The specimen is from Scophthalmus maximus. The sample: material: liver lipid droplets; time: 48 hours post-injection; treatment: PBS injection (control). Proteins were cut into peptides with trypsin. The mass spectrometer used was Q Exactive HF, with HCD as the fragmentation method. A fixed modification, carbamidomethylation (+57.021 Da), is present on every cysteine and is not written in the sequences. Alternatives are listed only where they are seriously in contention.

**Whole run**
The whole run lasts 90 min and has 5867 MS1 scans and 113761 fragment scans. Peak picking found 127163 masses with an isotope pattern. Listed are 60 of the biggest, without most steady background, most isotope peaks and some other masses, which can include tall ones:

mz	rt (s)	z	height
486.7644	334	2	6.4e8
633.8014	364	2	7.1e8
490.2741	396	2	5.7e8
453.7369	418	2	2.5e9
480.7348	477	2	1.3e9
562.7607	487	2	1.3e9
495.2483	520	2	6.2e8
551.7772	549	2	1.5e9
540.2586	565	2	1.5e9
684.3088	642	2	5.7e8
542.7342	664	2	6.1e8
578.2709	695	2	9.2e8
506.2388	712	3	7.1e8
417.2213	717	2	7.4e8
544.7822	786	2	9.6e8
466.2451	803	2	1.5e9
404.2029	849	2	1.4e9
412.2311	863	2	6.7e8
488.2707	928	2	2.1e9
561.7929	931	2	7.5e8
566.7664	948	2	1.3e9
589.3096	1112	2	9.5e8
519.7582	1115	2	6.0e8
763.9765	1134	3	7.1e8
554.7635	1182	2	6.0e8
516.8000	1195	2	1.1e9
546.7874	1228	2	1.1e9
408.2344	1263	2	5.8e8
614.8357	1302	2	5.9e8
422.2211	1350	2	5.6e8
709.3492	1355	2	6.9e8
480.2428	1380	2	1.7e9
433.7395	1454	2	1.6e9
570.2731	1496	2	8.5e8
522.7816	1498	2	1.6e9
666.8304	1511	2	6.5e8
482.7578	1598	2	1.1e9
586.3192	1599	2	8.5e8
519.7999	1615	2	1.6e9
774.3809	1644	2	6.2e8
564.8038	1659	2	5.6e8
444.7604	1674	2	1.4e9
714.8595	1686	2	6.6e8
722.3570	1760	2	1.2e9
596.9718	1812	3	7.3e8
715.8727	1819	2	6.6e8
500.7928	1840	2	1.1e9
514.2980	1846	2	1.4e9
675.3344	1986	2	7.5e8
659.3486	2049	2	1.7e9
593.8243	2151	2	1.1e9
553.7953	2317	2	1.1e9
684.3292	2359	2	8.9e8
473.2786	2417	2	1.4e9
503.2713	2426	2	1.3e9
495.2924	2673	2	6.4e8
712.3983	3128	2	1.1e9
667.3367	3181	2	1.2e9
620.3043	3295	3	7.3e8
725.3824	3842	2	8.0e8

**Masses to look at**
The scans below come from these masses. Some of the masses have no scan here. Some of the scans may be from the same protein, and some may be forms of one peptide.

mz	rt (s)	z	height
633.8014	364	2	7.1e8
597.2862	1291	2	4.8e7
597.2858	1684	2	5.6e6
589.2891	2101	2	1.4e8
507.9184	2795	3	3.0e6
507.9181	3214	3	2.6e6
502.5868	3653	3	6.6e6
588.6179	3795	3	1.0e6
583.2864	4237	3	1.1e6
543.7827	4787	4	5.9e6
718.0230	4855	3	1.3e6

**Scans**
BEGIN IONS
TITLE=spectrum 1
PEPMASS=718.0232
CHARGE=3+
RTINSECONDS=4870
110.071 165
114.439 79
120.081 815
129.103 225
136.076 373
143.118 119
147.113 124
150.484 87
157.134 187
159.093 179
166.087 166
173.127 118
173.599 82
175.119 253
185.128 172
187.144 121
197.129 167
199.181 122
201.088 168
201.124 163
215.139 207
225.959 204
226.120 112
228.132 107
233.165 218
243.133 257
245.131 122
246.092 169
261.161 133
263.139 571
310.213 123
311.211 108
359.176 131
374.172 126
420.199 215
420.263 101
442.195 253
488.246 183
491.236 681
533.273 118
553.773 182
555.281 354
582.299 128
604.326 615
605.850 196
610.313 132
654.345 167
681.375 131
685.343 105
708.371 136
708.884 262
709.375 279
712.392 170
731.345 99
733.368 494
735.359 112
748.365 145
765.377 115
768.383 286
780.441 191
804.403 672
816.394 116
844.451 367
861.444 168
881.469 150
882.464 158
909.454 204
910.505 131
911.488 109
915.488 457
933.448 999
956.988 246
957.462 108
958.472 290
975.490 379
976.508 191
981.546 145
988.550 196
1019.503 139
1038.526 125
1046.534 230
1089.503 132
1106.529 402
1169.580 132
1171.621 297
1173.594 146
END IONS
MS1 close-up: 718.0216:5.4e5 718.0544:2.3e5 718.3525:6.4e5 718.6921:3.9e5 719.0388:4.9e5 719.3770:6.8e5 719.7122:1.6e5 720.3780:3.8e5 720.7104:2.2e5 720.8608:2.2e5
Ranked matches: {"LAGYQNTINMLEAELANMR": "99%"}
Source protein: Keratin 93 (krt94, A0A6A4SY98) (or a close relative)
Fragment assignments: 933.45 y8, 491.24 y4, 804.40 y7, 604.33 y5, 733.37 y6, 1106.53 b10, 975.49 b9, 136.08 immonium Y, 958.47 b9-NH3, 175.12 y1, 1046.53 y9, 420.20 y3, 157.13 a2, 185.13 b2, 861.44 b8, 748.37 b7, 1089.50 b10-NH3, 359.18 int(INM), 374.17 int(MLE), 533.27 b5, 731.35 b7-NH3

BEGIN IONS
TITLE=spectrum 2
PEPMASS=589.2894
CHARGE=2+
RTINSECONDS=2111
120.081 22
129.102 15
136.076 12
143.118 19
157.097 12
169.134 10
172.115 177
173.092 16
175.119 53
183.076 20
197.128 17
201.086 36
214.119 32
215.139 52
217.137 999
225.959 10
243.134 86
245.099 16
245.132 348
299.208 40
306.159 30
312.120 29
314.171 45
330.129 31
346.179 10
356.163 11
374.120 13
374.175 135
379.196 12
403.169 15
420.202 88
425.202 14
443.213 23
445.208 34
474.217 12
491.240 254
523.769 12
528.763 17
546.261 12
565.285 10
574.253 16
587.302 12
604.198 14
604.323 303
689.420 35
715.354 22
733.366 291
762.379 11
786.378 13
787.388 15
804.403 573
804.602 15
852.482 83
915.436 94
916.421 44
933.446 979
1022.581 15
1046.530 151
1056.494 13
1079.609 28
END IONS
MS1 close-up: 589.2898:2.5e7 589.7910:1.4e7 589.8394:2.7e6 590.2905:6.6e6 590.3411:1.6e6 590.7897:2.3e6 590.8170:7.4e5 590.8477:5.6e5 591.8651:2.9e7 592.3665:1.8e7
Compared with scan 1, the neutral mass is about 974.48 Da lighter. The peaks in common include scan 1's y1, y3, y4, y5, y6, y7, y8 and y9.
Ranked matches: {"MLEAELANMR": "99%"}
Source protein: Keratin 93 (krt94, A0A6A4SY98) (or a close relative)
Fragment assignments: 217.14 a2, 933.45 y8, 804.40 y7, 245.13 b2, 604.32 y5, 733.37 y6, 491.24 y4, 1046.53 y9, 374.18 b3, 915.44 y8-H2O, 420.20 y3, 243.13 int(LE), 175.12 y1, 215.14 int(LE-CO), 314.17 int(LEA), 916.42 y8-NH3, 201.09 int(EA), 445.21 b4, 330.13 int(EAE), 306.16 y2, 312.12 int(EAE-H2O), 443.21 int(LEAE), 715.35 y6-H2O, 183.08 int(EA-H2O), 173.09 int(EA-CO), 574.25 b5, 474.22 y4-NH3, 523.77 y9++, 587.30 y5-NH3, 546.26 a5, 356.16 b3-H2O, 346.18 a3

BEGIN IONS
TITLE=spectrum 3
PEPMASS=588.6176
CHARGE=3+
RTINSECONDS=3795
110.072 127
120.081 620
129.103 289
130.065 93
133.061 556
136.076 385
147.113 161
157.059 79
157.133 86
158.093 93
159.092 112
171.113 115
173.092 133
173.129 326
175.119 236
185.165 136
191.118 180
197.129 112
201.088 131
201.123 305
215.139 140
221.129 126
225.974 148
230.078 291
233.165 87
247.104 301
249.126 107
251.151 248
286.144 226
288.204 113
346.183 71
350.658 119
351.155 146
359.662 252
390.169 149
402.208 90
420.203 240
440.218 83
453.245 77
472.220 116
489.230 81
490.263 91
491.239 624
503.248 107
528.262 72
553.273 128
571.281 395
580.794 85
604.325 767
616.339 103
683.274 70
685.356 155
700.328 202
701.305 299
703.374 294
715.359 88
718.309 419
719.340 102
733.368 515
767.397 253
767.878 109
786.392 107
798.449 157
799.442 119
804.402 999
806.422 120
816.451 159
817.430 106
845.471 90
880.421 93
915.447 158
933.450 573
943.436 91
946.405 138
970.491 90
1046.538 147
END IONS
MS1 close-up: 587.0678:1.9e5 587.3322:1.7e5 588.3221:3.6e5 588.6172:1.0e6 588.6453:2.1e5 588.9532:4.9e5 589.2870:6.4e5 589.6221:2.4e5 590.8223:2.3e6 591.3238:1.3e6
Against scan 1, this peptide measures about 388.22 Da lighter. The peaks in common include that scan's y1, y3, y4, y5, y6, y7, y8 and y9. Shifted by that mass: scan 1's b10 to 718.31 (b6 here).
Ranked matches: {"QNTINM[Oxidation]LEAELANMR": "99%"}
Source protein: Keratin 93 (krt94, A0A6A4SY98) (or a close relative)
Fragment assignments: 804.40 y7, 604.33 y5, 491.24 y4, 933.45 y8, 733.37 y6, 718.31 b6, 571.28 b5, 420.20 y3, 175.12 y1, 915.45 y8-H2O, 390.17 int(M[Oxidation]LE), 1046.54 y9, 553.27 b5-H2O, 786.39 y7-H2O, 158.09 y1-NH3, 715.36 y6-H2O, 440.22 b4-NH3

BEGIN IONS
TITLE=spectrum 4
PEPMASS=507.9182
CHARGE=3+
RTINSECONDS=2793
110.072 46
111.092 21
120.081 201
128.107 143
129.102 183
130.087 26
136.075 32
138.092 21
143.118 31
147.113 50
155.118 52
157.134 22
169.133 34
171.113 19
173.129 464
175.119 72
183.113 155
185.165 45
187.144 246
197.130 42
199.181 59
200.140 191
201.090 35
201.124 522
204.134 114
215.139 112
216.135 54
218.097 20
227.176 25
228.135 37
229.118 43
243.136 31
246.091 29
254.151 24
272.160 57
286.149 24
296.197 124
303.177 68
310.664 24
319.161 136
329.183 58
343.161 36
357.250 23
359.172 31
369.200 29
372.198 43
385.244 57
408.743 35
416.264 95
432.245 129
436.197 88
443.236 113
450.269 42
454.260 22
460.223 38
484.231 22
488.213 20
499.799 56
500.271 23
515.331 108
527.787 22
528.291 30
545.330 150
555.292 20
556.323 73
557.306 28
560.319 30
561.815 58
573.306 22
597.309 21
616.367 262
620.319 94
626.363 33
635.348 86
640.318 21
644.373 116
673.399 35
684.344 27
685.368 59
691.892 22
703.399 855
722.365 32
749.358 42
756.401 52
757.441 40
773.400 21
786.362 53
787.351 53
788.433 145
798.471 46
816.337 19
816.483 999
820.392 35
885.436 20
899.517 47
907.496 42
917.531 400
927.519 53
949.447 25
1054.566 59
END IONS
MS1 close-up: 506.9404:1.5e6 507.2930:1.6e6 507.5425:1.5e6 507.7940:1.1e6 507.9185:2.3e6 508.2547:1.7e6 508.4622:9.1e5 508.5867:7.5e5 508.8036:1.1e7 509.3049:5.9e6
Ranked matches: {"TINMLEAELANM[Oxidation]R": "90%"}
Source protein: Keratin 93 (krt94, A0A6A4SY98) (or a close relative)
Fragment assignments: 187.14 a2, 443.24 y4-CH4SO, 215.14 b2, 620.32 y5, 436.20 y3, 556.32 y5-CH4SO, 175.12 y1, 685.37 y6-CH4SO, 329.18 b3, 756.40 y7-CH4SO, 372.20 y3-CH4SO, 749.36 y6, 197.13 b2-H2O, 460.22 b4, 820.39 y7, 684.34 b6-H2O, 949.45 y8, 310.66 y5++, 573.31 b5, 773.40 b7, 555.29 b5-H2O

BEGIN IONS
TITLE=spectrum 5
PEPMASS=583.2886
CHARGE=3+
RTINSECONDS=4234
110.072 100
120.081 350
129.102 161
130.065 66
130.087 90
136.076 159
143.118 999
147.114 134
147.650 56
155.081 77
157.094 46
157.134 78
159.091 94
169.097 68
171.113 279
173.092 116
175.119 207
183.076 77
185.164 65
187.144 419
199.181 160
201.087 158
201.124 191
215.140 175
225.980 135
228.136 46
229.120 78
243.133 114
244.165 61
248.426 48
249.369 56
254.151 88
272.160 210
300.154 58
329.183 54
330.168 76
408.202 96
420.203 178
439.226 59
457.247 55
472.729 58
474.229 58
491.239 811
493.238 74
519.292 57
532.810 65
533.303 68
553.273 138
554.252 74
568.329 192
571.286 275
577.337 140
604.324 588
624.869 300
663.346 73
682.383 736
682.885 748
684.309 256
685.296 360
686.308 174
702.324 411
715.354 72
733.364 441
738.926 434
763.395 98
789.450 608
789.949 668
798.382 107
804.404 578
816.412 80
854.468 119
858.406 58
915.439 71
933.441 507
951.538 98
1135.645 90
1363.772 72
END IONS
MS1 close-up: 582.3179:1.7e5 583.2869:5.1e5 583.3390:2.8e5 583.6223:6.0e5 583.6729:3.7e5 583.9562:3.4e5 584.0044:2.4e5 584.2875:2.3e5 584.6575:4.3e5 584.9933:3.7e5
Relative to scan 3, this peptide measures about 15.99 Da lighter. Shared peaks include that scan's b5, y1, y3, y4, y5, y6, y7 and y8. Moved by the same mass: that scan's b6 to 702.32.
Ranked matches: {"QNTINMLEAELANMR": "99%"}
Source protein: Keratin 93 (krt94, A0A6A4SY98) (or a close relative)
Fragment assignments: 491.24 y4, 604.32 y5, 804.40 y7, 933.44 y8, 733.36 y6, 702.32 b6, 685.30 b6-NH3, 571.29 b5, 684.31 b6-H2O, 175.12 y1, 420.20 y3, 553.27 b5-H2O, 798.38 b7-NH3, 554.25 b5-NH3, 715.35 y6-H2O, 915.44 y8-H2O, 439.23 b4-H2O, 329.18 int(NTI)

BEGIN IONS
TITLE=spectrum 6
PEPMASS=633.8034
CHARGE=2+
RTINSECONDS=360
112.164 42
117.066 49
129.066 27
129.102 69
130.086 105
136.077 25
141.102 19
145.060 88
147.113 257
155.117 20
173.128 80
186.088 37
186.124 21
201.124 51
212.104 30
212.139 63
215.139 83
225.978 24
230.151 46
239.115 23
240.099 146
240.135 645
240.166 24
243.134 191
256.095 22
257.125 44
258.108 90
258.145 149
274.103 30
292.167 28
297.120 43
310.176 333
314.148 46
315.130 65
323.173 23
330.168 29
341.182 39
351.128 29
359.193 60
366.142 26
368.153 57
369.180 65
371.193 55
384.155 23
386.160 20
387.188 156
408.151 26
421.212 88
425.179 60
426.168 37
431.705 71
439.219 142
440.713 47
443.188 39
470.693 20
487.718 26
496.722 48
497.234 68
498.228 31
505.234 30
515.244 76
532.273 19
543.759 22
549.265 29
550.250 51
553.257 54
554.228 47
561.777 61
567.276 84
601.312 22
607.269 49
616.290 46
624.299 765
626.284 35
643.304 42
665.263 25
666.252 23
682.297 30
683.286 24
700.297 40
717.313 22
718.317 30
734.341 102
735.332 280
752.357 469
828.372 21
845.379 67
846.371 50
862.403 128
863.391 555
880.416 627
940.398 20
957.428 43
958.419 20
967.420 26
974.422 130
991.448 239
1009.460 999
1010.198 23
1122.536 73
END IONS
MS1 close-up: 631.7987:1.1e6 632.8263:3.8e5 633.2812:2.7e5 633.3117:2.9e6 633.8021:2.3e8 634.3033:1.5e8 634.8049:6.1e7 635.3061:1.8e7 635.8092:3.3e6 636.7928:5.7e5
Ranked matches: {"GSIEQQGQEYK": "99%"}
Source protein: Keratin 93 (krt94, A0A6A4SY98) (or a close relative)
Fragment assignments: 1009.46 y8, 624.30 y5, 240.14 b3-H2O, 880.42 y7, 863.39 y7-NH3, 752.36 y6, 310.18 y2, 735.33 y6-NH3, 147.11 y1, 991.45 y8-H2O, 243.13 int(IE), 387.19 b4, 258.15 b3, 240.10 int(EQ-H2O), 439.22 y3, 862.40 y7-H2O, 130.09 y1-NH3, 734.34 y6-H2O, 258.11 int(EQ), 145.06 b2, 421.21 y3-H2O, 567.28 y4, 215.14 int(IE-CO), 173.13 int(SI-CO), 515.24 b5, 1122.54 y9, 431.71 y7-H2O++, 129.10 y1-H2O, 497.23 b5-H2O, 369.18 b4-H2O, 315.13 int(GQE), 561.78 y9++, 359.19 a4, 371.19 int(IEQ), 553.26 y9-NH3++, 201.12 int(SI), 550.25 y4-NH3, 117.07 a2, 607.27 y5-NH3, 496.72 y8-NH3++, 440.71 y7++, 230.15 a3, 314.15 int(QQG), 257.13 int(QQ), 297.12 int(GQE-H2O), 957.43 b9, 643.30 b6, 443.19 int(EQQG), 186.09 int(QG), 626.28 b6-NH3, 505.23 y8++, 330.17 int(SIE), 549.27 y4-H2O, 292.17 y2-H2O, 136.08 immonium Y, 940.40 b9-NH3

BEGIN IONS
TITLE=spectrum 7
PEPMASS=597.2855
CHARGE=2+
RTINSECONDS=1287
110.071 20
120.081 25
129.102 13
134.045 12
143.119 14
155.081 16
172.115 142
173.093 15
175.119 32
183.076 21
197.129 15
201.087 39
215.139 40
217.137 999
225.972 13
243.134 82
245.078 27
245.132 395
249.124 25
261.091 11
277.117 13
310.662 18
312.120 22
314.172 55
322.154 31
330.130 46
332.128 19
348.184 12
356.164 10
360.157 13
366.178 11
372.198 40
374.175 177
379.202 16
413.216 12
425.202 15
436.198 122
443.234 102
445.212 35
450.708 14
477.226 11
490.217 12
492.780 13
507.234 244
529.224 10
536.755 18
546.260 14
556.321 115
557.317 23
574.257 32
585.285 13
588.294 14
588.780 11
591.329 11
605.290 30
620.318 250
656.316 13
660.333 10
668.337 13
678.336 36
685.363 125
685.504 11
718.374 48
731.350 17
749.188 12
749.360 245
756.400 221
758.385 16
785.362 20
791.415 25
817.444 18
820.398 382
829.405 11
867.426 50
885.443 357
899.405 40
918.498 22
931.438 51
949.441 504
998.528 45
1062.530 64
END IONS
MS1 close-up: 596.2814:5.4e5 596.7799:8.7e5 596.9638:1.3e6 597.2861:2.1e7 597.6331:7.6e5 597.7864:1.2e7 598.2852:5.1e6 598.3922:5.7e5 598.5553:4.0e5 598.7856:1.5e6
Relative to scan 2, this peptide measures about 15.99 Da heavier. Recurring here: scan 2's b2, b3, b4, b5 and y1. Shifted by that mass: that scan's y2 to 322.15, y3 to 436.20, y4 to 507.23, y5 to 620.32, y6 to 749.36.
Ranked matches: {"MLEAELANM[Oxidation]R": "99%"}
Source protein: Keratin 93 (krt94, A0A6A4SY98) (or a close relative)
Fragment assignments: 217.14 a2, 949.44 y8, 245.13 b2, 820.40 y7, 885.44 y8-CH4SO, 620.32 y5, 749.36 y6, 507.23 y4, 756.40 y7-CH4SO, 374.18 b3, 685.36 y6-CH4SO, 436.20 y3, 556.32 y5-CH4SO, 443.23 y4-CH4SO, 243.13 int(LE), 1062.53 y9, 314.17 int(LEA), 931.44 y8-H2O, 330.13 int(EAE), 998.53 y9-CH4SO, 215.14 int(LE-CO), 372.20 y3-CH4SO, 201.09 int(EA), 445.21 b4, 574.26 b5, 175.12 y1, 322.15 y2, 312.12 int(EAE-H2O), 183.08 int(EA-H2O), 310.66 y5++, 731.35 y6-H2O, 173.09 int(EA-CO), 546.26 a5, 366.18 y6-H2O++, 356.16 b3-H2O

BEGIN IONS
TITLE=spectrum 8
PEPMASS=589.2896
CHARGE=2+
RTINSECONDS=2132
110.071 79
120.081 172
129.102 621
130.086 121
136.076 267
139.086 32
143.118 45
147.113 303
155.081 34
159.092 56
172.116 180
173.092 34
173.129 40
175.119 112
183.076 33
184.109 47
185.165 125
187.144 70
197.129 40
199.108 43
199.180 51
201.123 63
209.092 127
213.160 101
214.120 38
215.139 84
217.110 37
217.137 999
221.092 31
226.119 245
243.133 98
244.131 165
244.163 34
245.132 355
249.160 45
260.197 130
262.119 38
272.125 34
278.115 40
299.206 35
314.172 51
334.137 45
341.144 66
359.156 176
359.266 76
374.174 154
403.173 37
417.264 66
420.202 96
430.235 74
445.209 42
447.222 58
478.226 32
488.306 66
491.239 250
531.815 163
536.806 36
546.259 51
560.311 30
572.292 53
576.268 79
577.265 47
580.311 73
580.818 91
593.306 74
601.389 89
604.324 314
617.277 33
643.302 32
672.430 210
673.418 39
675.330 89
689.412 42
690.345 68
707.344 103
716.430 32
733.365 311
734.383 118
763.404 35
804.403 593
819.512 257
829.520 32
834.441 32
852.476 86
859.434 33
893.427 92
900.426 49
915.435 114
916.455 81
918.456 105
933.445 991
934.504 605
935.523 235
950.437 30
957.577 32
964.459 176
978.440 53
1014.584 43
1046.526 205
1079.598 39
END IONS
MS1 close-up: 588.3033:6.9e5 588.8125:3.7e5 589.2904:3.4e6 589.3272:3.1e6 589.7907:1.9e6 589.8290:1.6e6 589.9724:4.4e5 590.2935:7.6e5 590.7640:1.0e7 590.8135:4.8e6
The same precursor as scan 2 and at about the same time. The peaks in common include that scan's y1, y3, y4, y5, y6, y7, y8 and y9.
Ranked matches: {"MLEAELANMR": "99%"}
Source protein: Keratin 93 (krt94, A0A6A4SY98) (or a close relative)
Fragment assignments: 217.14 a2, 933.45 y8, 804.40 y7, 245.13 b2, 604.32 y5, 733.37 y6, 491.24 y4, 1046.53 y9, 374.17 b3, 915.44 y8-H2O, 175.12 y1, 420.20 y3, 314.17 int(LEA), 445.21 b4, 403.17 y3-NH3

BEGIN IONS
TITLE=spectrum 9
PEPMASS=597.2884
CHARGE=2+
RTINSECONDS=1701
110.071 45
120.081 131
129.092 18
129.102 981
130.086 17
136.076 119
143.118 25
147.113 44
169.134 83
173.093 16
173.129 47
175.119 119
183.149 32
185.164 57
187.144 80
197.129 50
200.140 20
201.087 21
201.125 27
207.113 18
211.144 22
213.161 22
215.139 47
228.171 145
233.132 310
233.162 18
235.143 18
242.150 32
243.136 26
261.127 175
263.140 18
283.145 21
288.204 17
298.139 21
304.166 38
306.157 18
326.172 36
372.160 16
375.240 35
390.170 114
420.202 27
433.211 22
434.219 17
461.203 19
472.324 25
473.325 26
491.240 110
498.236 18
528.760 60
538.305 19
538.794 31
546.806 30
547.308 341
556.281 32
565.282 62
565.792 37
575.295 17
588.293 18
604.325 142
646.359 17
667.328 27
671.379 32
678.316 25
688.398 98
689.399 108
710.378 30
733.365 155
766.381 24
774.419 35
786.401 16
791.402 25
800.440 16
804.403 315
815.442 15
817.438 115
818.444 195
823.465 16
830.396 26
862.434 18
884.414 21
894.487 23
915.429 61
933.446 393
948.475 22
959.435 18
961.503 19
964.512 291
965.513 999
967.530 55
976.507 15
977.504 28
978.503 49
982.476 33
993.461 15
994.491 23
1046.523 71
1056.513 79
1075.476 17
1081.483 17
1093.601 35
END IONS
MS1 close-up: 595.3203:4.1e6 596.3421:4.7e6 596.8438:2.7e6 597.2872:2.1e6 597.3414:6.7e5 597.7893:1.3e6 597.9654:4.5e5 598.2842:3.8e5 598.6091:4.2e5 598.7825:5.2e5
Compared with scan 8, this peptide measures about 16.00 Da heavier. Recurring here: that scan's y1, y3, y4, y5, y6, y7, y8 and y9. Moved by the same mass: scan 8's b2 to 261.13, b3 to 390.17, b4 to 461.20.
Ranked matches: {"M[Oxidation]LEAELANMR": "99%"}
Source protein: Keratin 93 (krt94, A0A6A4SY98) (or a close relative)
Fragment assignments: 933.45 y8, 804.40 y7, 233.13 a2, 261.13 b2, 733.37 y6, 604.33 y5, 175.12 y1, 390.17 b3, 491.24 y4, 1046.52 y9, 915.43 y8-H2O, 197.13 b2-CH4SO, 326.17 b3-CH4SO, 420.20 y3, 433.21 a4, 461.20 b4, 306.16 y2, 786.40 y7-H2O, 372.16 b3-H2O

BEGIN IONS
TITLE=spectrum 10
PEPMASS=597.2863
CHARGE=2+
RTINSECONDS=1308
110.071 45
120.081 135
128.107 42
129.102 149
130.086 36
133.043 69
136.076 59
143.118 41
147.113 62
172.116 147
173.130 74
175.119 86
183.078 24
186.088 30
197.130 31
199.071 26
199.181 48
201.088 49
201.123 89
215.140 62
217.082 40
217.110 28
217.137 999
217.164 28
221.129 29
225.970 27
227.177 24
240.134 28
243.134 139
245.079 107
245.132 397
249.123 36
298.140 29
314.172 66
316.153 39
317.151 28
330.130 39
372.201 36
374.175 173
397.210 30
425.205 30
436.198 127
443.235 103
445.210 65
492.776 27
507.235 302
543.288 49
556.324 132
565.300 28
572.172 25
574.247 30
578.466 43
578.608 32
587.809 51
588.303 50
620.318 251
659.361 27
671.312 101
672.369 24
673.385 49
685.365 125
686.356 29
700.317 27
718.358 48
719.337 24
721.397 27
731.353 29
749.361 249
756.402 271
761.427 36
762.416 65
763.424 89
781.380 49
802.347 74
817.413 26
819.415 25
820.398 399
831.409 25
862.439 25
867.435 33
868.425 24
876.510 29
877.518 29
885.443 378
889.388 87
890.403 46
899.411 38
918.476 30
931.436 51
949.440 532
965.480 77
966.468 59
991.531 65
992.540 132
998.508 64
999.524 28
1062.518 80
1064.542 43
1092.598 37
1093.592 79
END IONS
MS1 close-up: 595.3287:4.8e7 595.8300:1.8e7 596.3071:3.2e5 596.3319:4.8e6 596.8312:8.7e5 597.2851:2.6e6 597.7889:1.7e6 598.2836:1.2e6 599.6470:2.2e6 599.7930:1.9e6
Same precursor as scan 7 and at about the same time. Shared peaks include that scan's y1, y3, y4, y5, y6, y7, y8 and y9.
Ranked matches: {"MLEAELANM[Oxidation]R": "99%"}
Source protein: Keratin 93 (krt94, A0A6A4SY98) (or a close relative)
Fragment assignments: 217.14 a2, 949.44 y8, 820.40 y7, 245.13 b2, 885.44 y8-CH4SO, 507.24 y4, 756.40 y7-CH4SO, 620.32 y5, 749.36 y6, 374.18 b3, 243.13 int(LE), 556.32 y5-CH4SO, 436.20 y3, 685.37 y6-CH4SO, 443.24 y4-CH4SO, 175.12 y1, 1062.52 y9, 314.17 int(LEA), 445.21 b4, 215.14 int(LE-CO), 931.44 y8-H2O, 201.09 int(EA), 330.13 int(EAE), 372.20 y3-CH4SO, 186.09 int(AN), 731.35 y6-H2O, 183.08 int(EA-H2O)

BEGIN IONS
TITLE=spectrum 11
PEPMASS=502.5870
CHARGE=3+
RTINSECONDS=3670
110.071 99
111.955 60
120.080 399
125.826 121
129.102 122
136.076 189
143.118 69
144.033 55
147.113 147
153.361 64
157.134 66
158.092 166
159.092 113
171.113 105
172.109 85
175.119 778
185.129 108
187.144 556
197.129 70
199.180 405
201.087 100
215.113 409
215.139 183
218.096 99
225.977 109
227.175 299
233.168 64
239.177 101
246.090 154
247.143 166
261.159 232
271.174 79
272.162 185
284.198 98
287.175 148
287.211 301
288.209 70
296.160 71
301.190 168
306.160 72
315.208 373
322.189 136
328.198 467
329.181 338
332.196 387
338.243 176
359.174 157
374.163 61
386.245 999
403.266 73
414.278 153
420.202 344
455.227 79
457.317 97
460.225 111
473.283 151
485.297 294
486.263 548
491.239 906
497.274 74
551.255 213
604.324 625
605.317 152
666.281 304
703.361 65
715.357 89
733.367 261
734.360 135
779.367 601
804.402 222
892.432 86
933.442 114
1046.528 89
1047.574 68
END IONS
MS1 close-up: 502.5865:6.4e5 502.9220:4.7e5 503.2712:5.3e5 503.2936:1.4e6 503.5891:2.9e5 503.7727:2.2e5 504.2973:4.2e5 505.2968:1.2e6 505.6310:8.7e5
Compared with scan 4, the neutral mass is about 15.99 Da lighter. The peaks in common include that scan's b2, b3, b4 and y1. Shifted by that mass: scan 4's y3 to 420.20, y5 to 604.32, y6 to 733.37, y7 to 804.40, y8 to 933.44.
Ranked matches: {"TINMLEAELANMR": "99%"}
Source protein: Keratin 93 (krt94, A0A6A4SY98) (or a close relative)
Fragment assignments: 491.24 y4, 175.12 y1, 604.32 y5, 187.14 a2, 420.20 y3, 329.18 b3, 733.37 y6, 804.40 y7, 215.14 b2, 301.19 a3, 158.09 y1-NH3, 359.17 int(INM), 933.44 y8, 460.23 b4, 715.36 y6-H2O, 1046.53 y9, 306.16 y2, 197.13 b2-H2O

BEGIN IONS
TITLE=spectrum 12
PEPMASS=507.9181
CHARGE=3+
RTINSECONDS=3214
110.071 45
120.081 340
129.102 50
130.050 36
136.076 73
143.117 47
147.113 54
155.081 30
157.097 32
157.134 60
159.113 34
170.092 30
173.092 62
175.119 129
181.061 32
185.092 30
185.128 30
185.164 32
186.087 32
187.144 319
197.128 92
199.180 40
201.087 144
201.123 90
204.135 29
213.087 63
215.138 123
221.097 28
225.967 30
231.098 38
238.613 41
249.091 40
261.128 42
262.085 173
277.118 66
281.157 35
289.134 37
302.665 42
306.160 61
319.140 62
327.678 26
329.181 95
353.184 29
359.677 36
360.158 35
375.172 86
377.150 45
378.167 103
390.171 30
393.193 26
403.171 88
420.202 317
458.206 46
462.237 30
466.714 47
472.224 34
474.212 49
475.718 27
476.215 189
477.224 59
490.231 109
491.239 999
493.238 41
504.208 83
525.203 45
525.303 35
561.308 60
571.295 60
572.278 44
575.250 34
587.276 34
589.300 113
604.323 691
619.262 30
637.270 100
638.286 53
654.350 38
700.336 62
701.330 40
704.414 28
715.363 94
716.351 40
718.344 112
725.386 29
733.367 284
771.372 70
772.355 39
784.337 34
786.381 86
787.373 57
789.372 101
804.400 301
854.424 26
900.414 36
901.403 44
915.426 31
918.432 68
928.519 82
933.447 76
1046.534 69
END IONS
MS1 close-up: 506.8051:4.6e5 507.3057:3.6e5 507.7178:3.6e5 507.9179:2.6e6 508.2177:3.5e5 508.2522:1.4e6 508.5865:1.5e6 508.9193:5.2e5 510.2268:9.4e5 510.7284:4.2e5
Same precursor as scan 4, but 7 min later. A modification may sit on another residue here, which would move the fragments between the two sites. The peaks in common include that scan's b2, b3 and y1.
Ranked matches: {"TINM[Oxidation]LEAELANMR": "99%"}
Source protein: Keratin 93 (krt94, A0A6A4SY98) (or a close relative)
Fragment assignments: 491.24 y4, 604.32 y5, 187.14 a2, 420.20 y3, 804.40 y7, 733.37 y6, 476.22 b4, 262.09 int(NM[Oxidation]), 201.09 int(EA), 175.12 y1, 215.14 b2, 589.30 b5, 718.34 b6, 789.37 b7, 329.18 b3, 715.36 y6-H2O, 197.13 b2-H2O, 403.17 y3-NH3, 786.38 y7-H2O, 375.17 int(INM[Oxidation]), 504.21 int(NM[Oxidation]LE), 933.45 y8, 771.37 b7-H2O, 1046.53 y9, 918.43 b8, 173.09 int(EA-CO), 700.34 b6-H2O, 306.16 y2, 561.31 a5, 157.13 int(LA-CO), 571.30 b5-H2O, 787.37 y7-NH3, 474.21 y4-NH3, 458.21 b4-H2O, 572.28 b5-NH3, 901.40 b8-NH3, 261.13 int(M[Oxidation]L), 302.67 y5++, 772.36 b7-NH3, 654.35 b6-CH4SO, 289.13 y2-NH3, 900.41 b8-H2O, 525.30 b5-CH4SO, 186.09 int(AN), 915.43 y8-H2O, 185.13 int(LA), 390.17 int(M[Oxidation]LE), 725.39 b7-CH4SO, 854.42 b8-CH4SO

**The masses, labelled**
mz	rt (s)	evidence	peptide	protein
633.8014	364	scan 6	GSIEQQGQEYK	krt94 (or a close relative)
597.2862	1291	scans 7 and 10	MLEAELANM[Oxidation]R	krt94 (or a close relative)
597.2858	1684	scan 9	M[Oxidation]LEAELANMR	krt94 (or a close relative)
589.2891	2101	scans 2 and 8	MLEAELANMR	krt94 (or a close relative)
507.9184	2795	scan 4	TINMLEAELANM[Oxidation]R	krt94 (or a close relative)
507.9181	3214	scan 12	TINM[Oxidation]LEAELANMR	krt94 (or a close relative)
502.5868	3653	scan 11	TINMLEAELANMR	krt94 (or a close relative)
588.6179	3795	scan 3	QNTINM[Oxidation]LEAELANMR	krt94 (or a close relative)
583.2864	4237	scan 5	QNTINMLEAELANMR	krt94 (or a close relative)
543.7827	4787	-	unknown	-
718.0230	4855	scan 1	LAGYQNTINMLEAELANMR	krt94 (or a close relative)

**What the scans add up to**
- Scans 1, 2, 3, 4, 5, 6, 7, 8, 9, 10, 11 and 12: 5 peptides of Keratin 93 (krt94, A0A6A4SY98). These scans cover residues 335-364 of its 410 residues.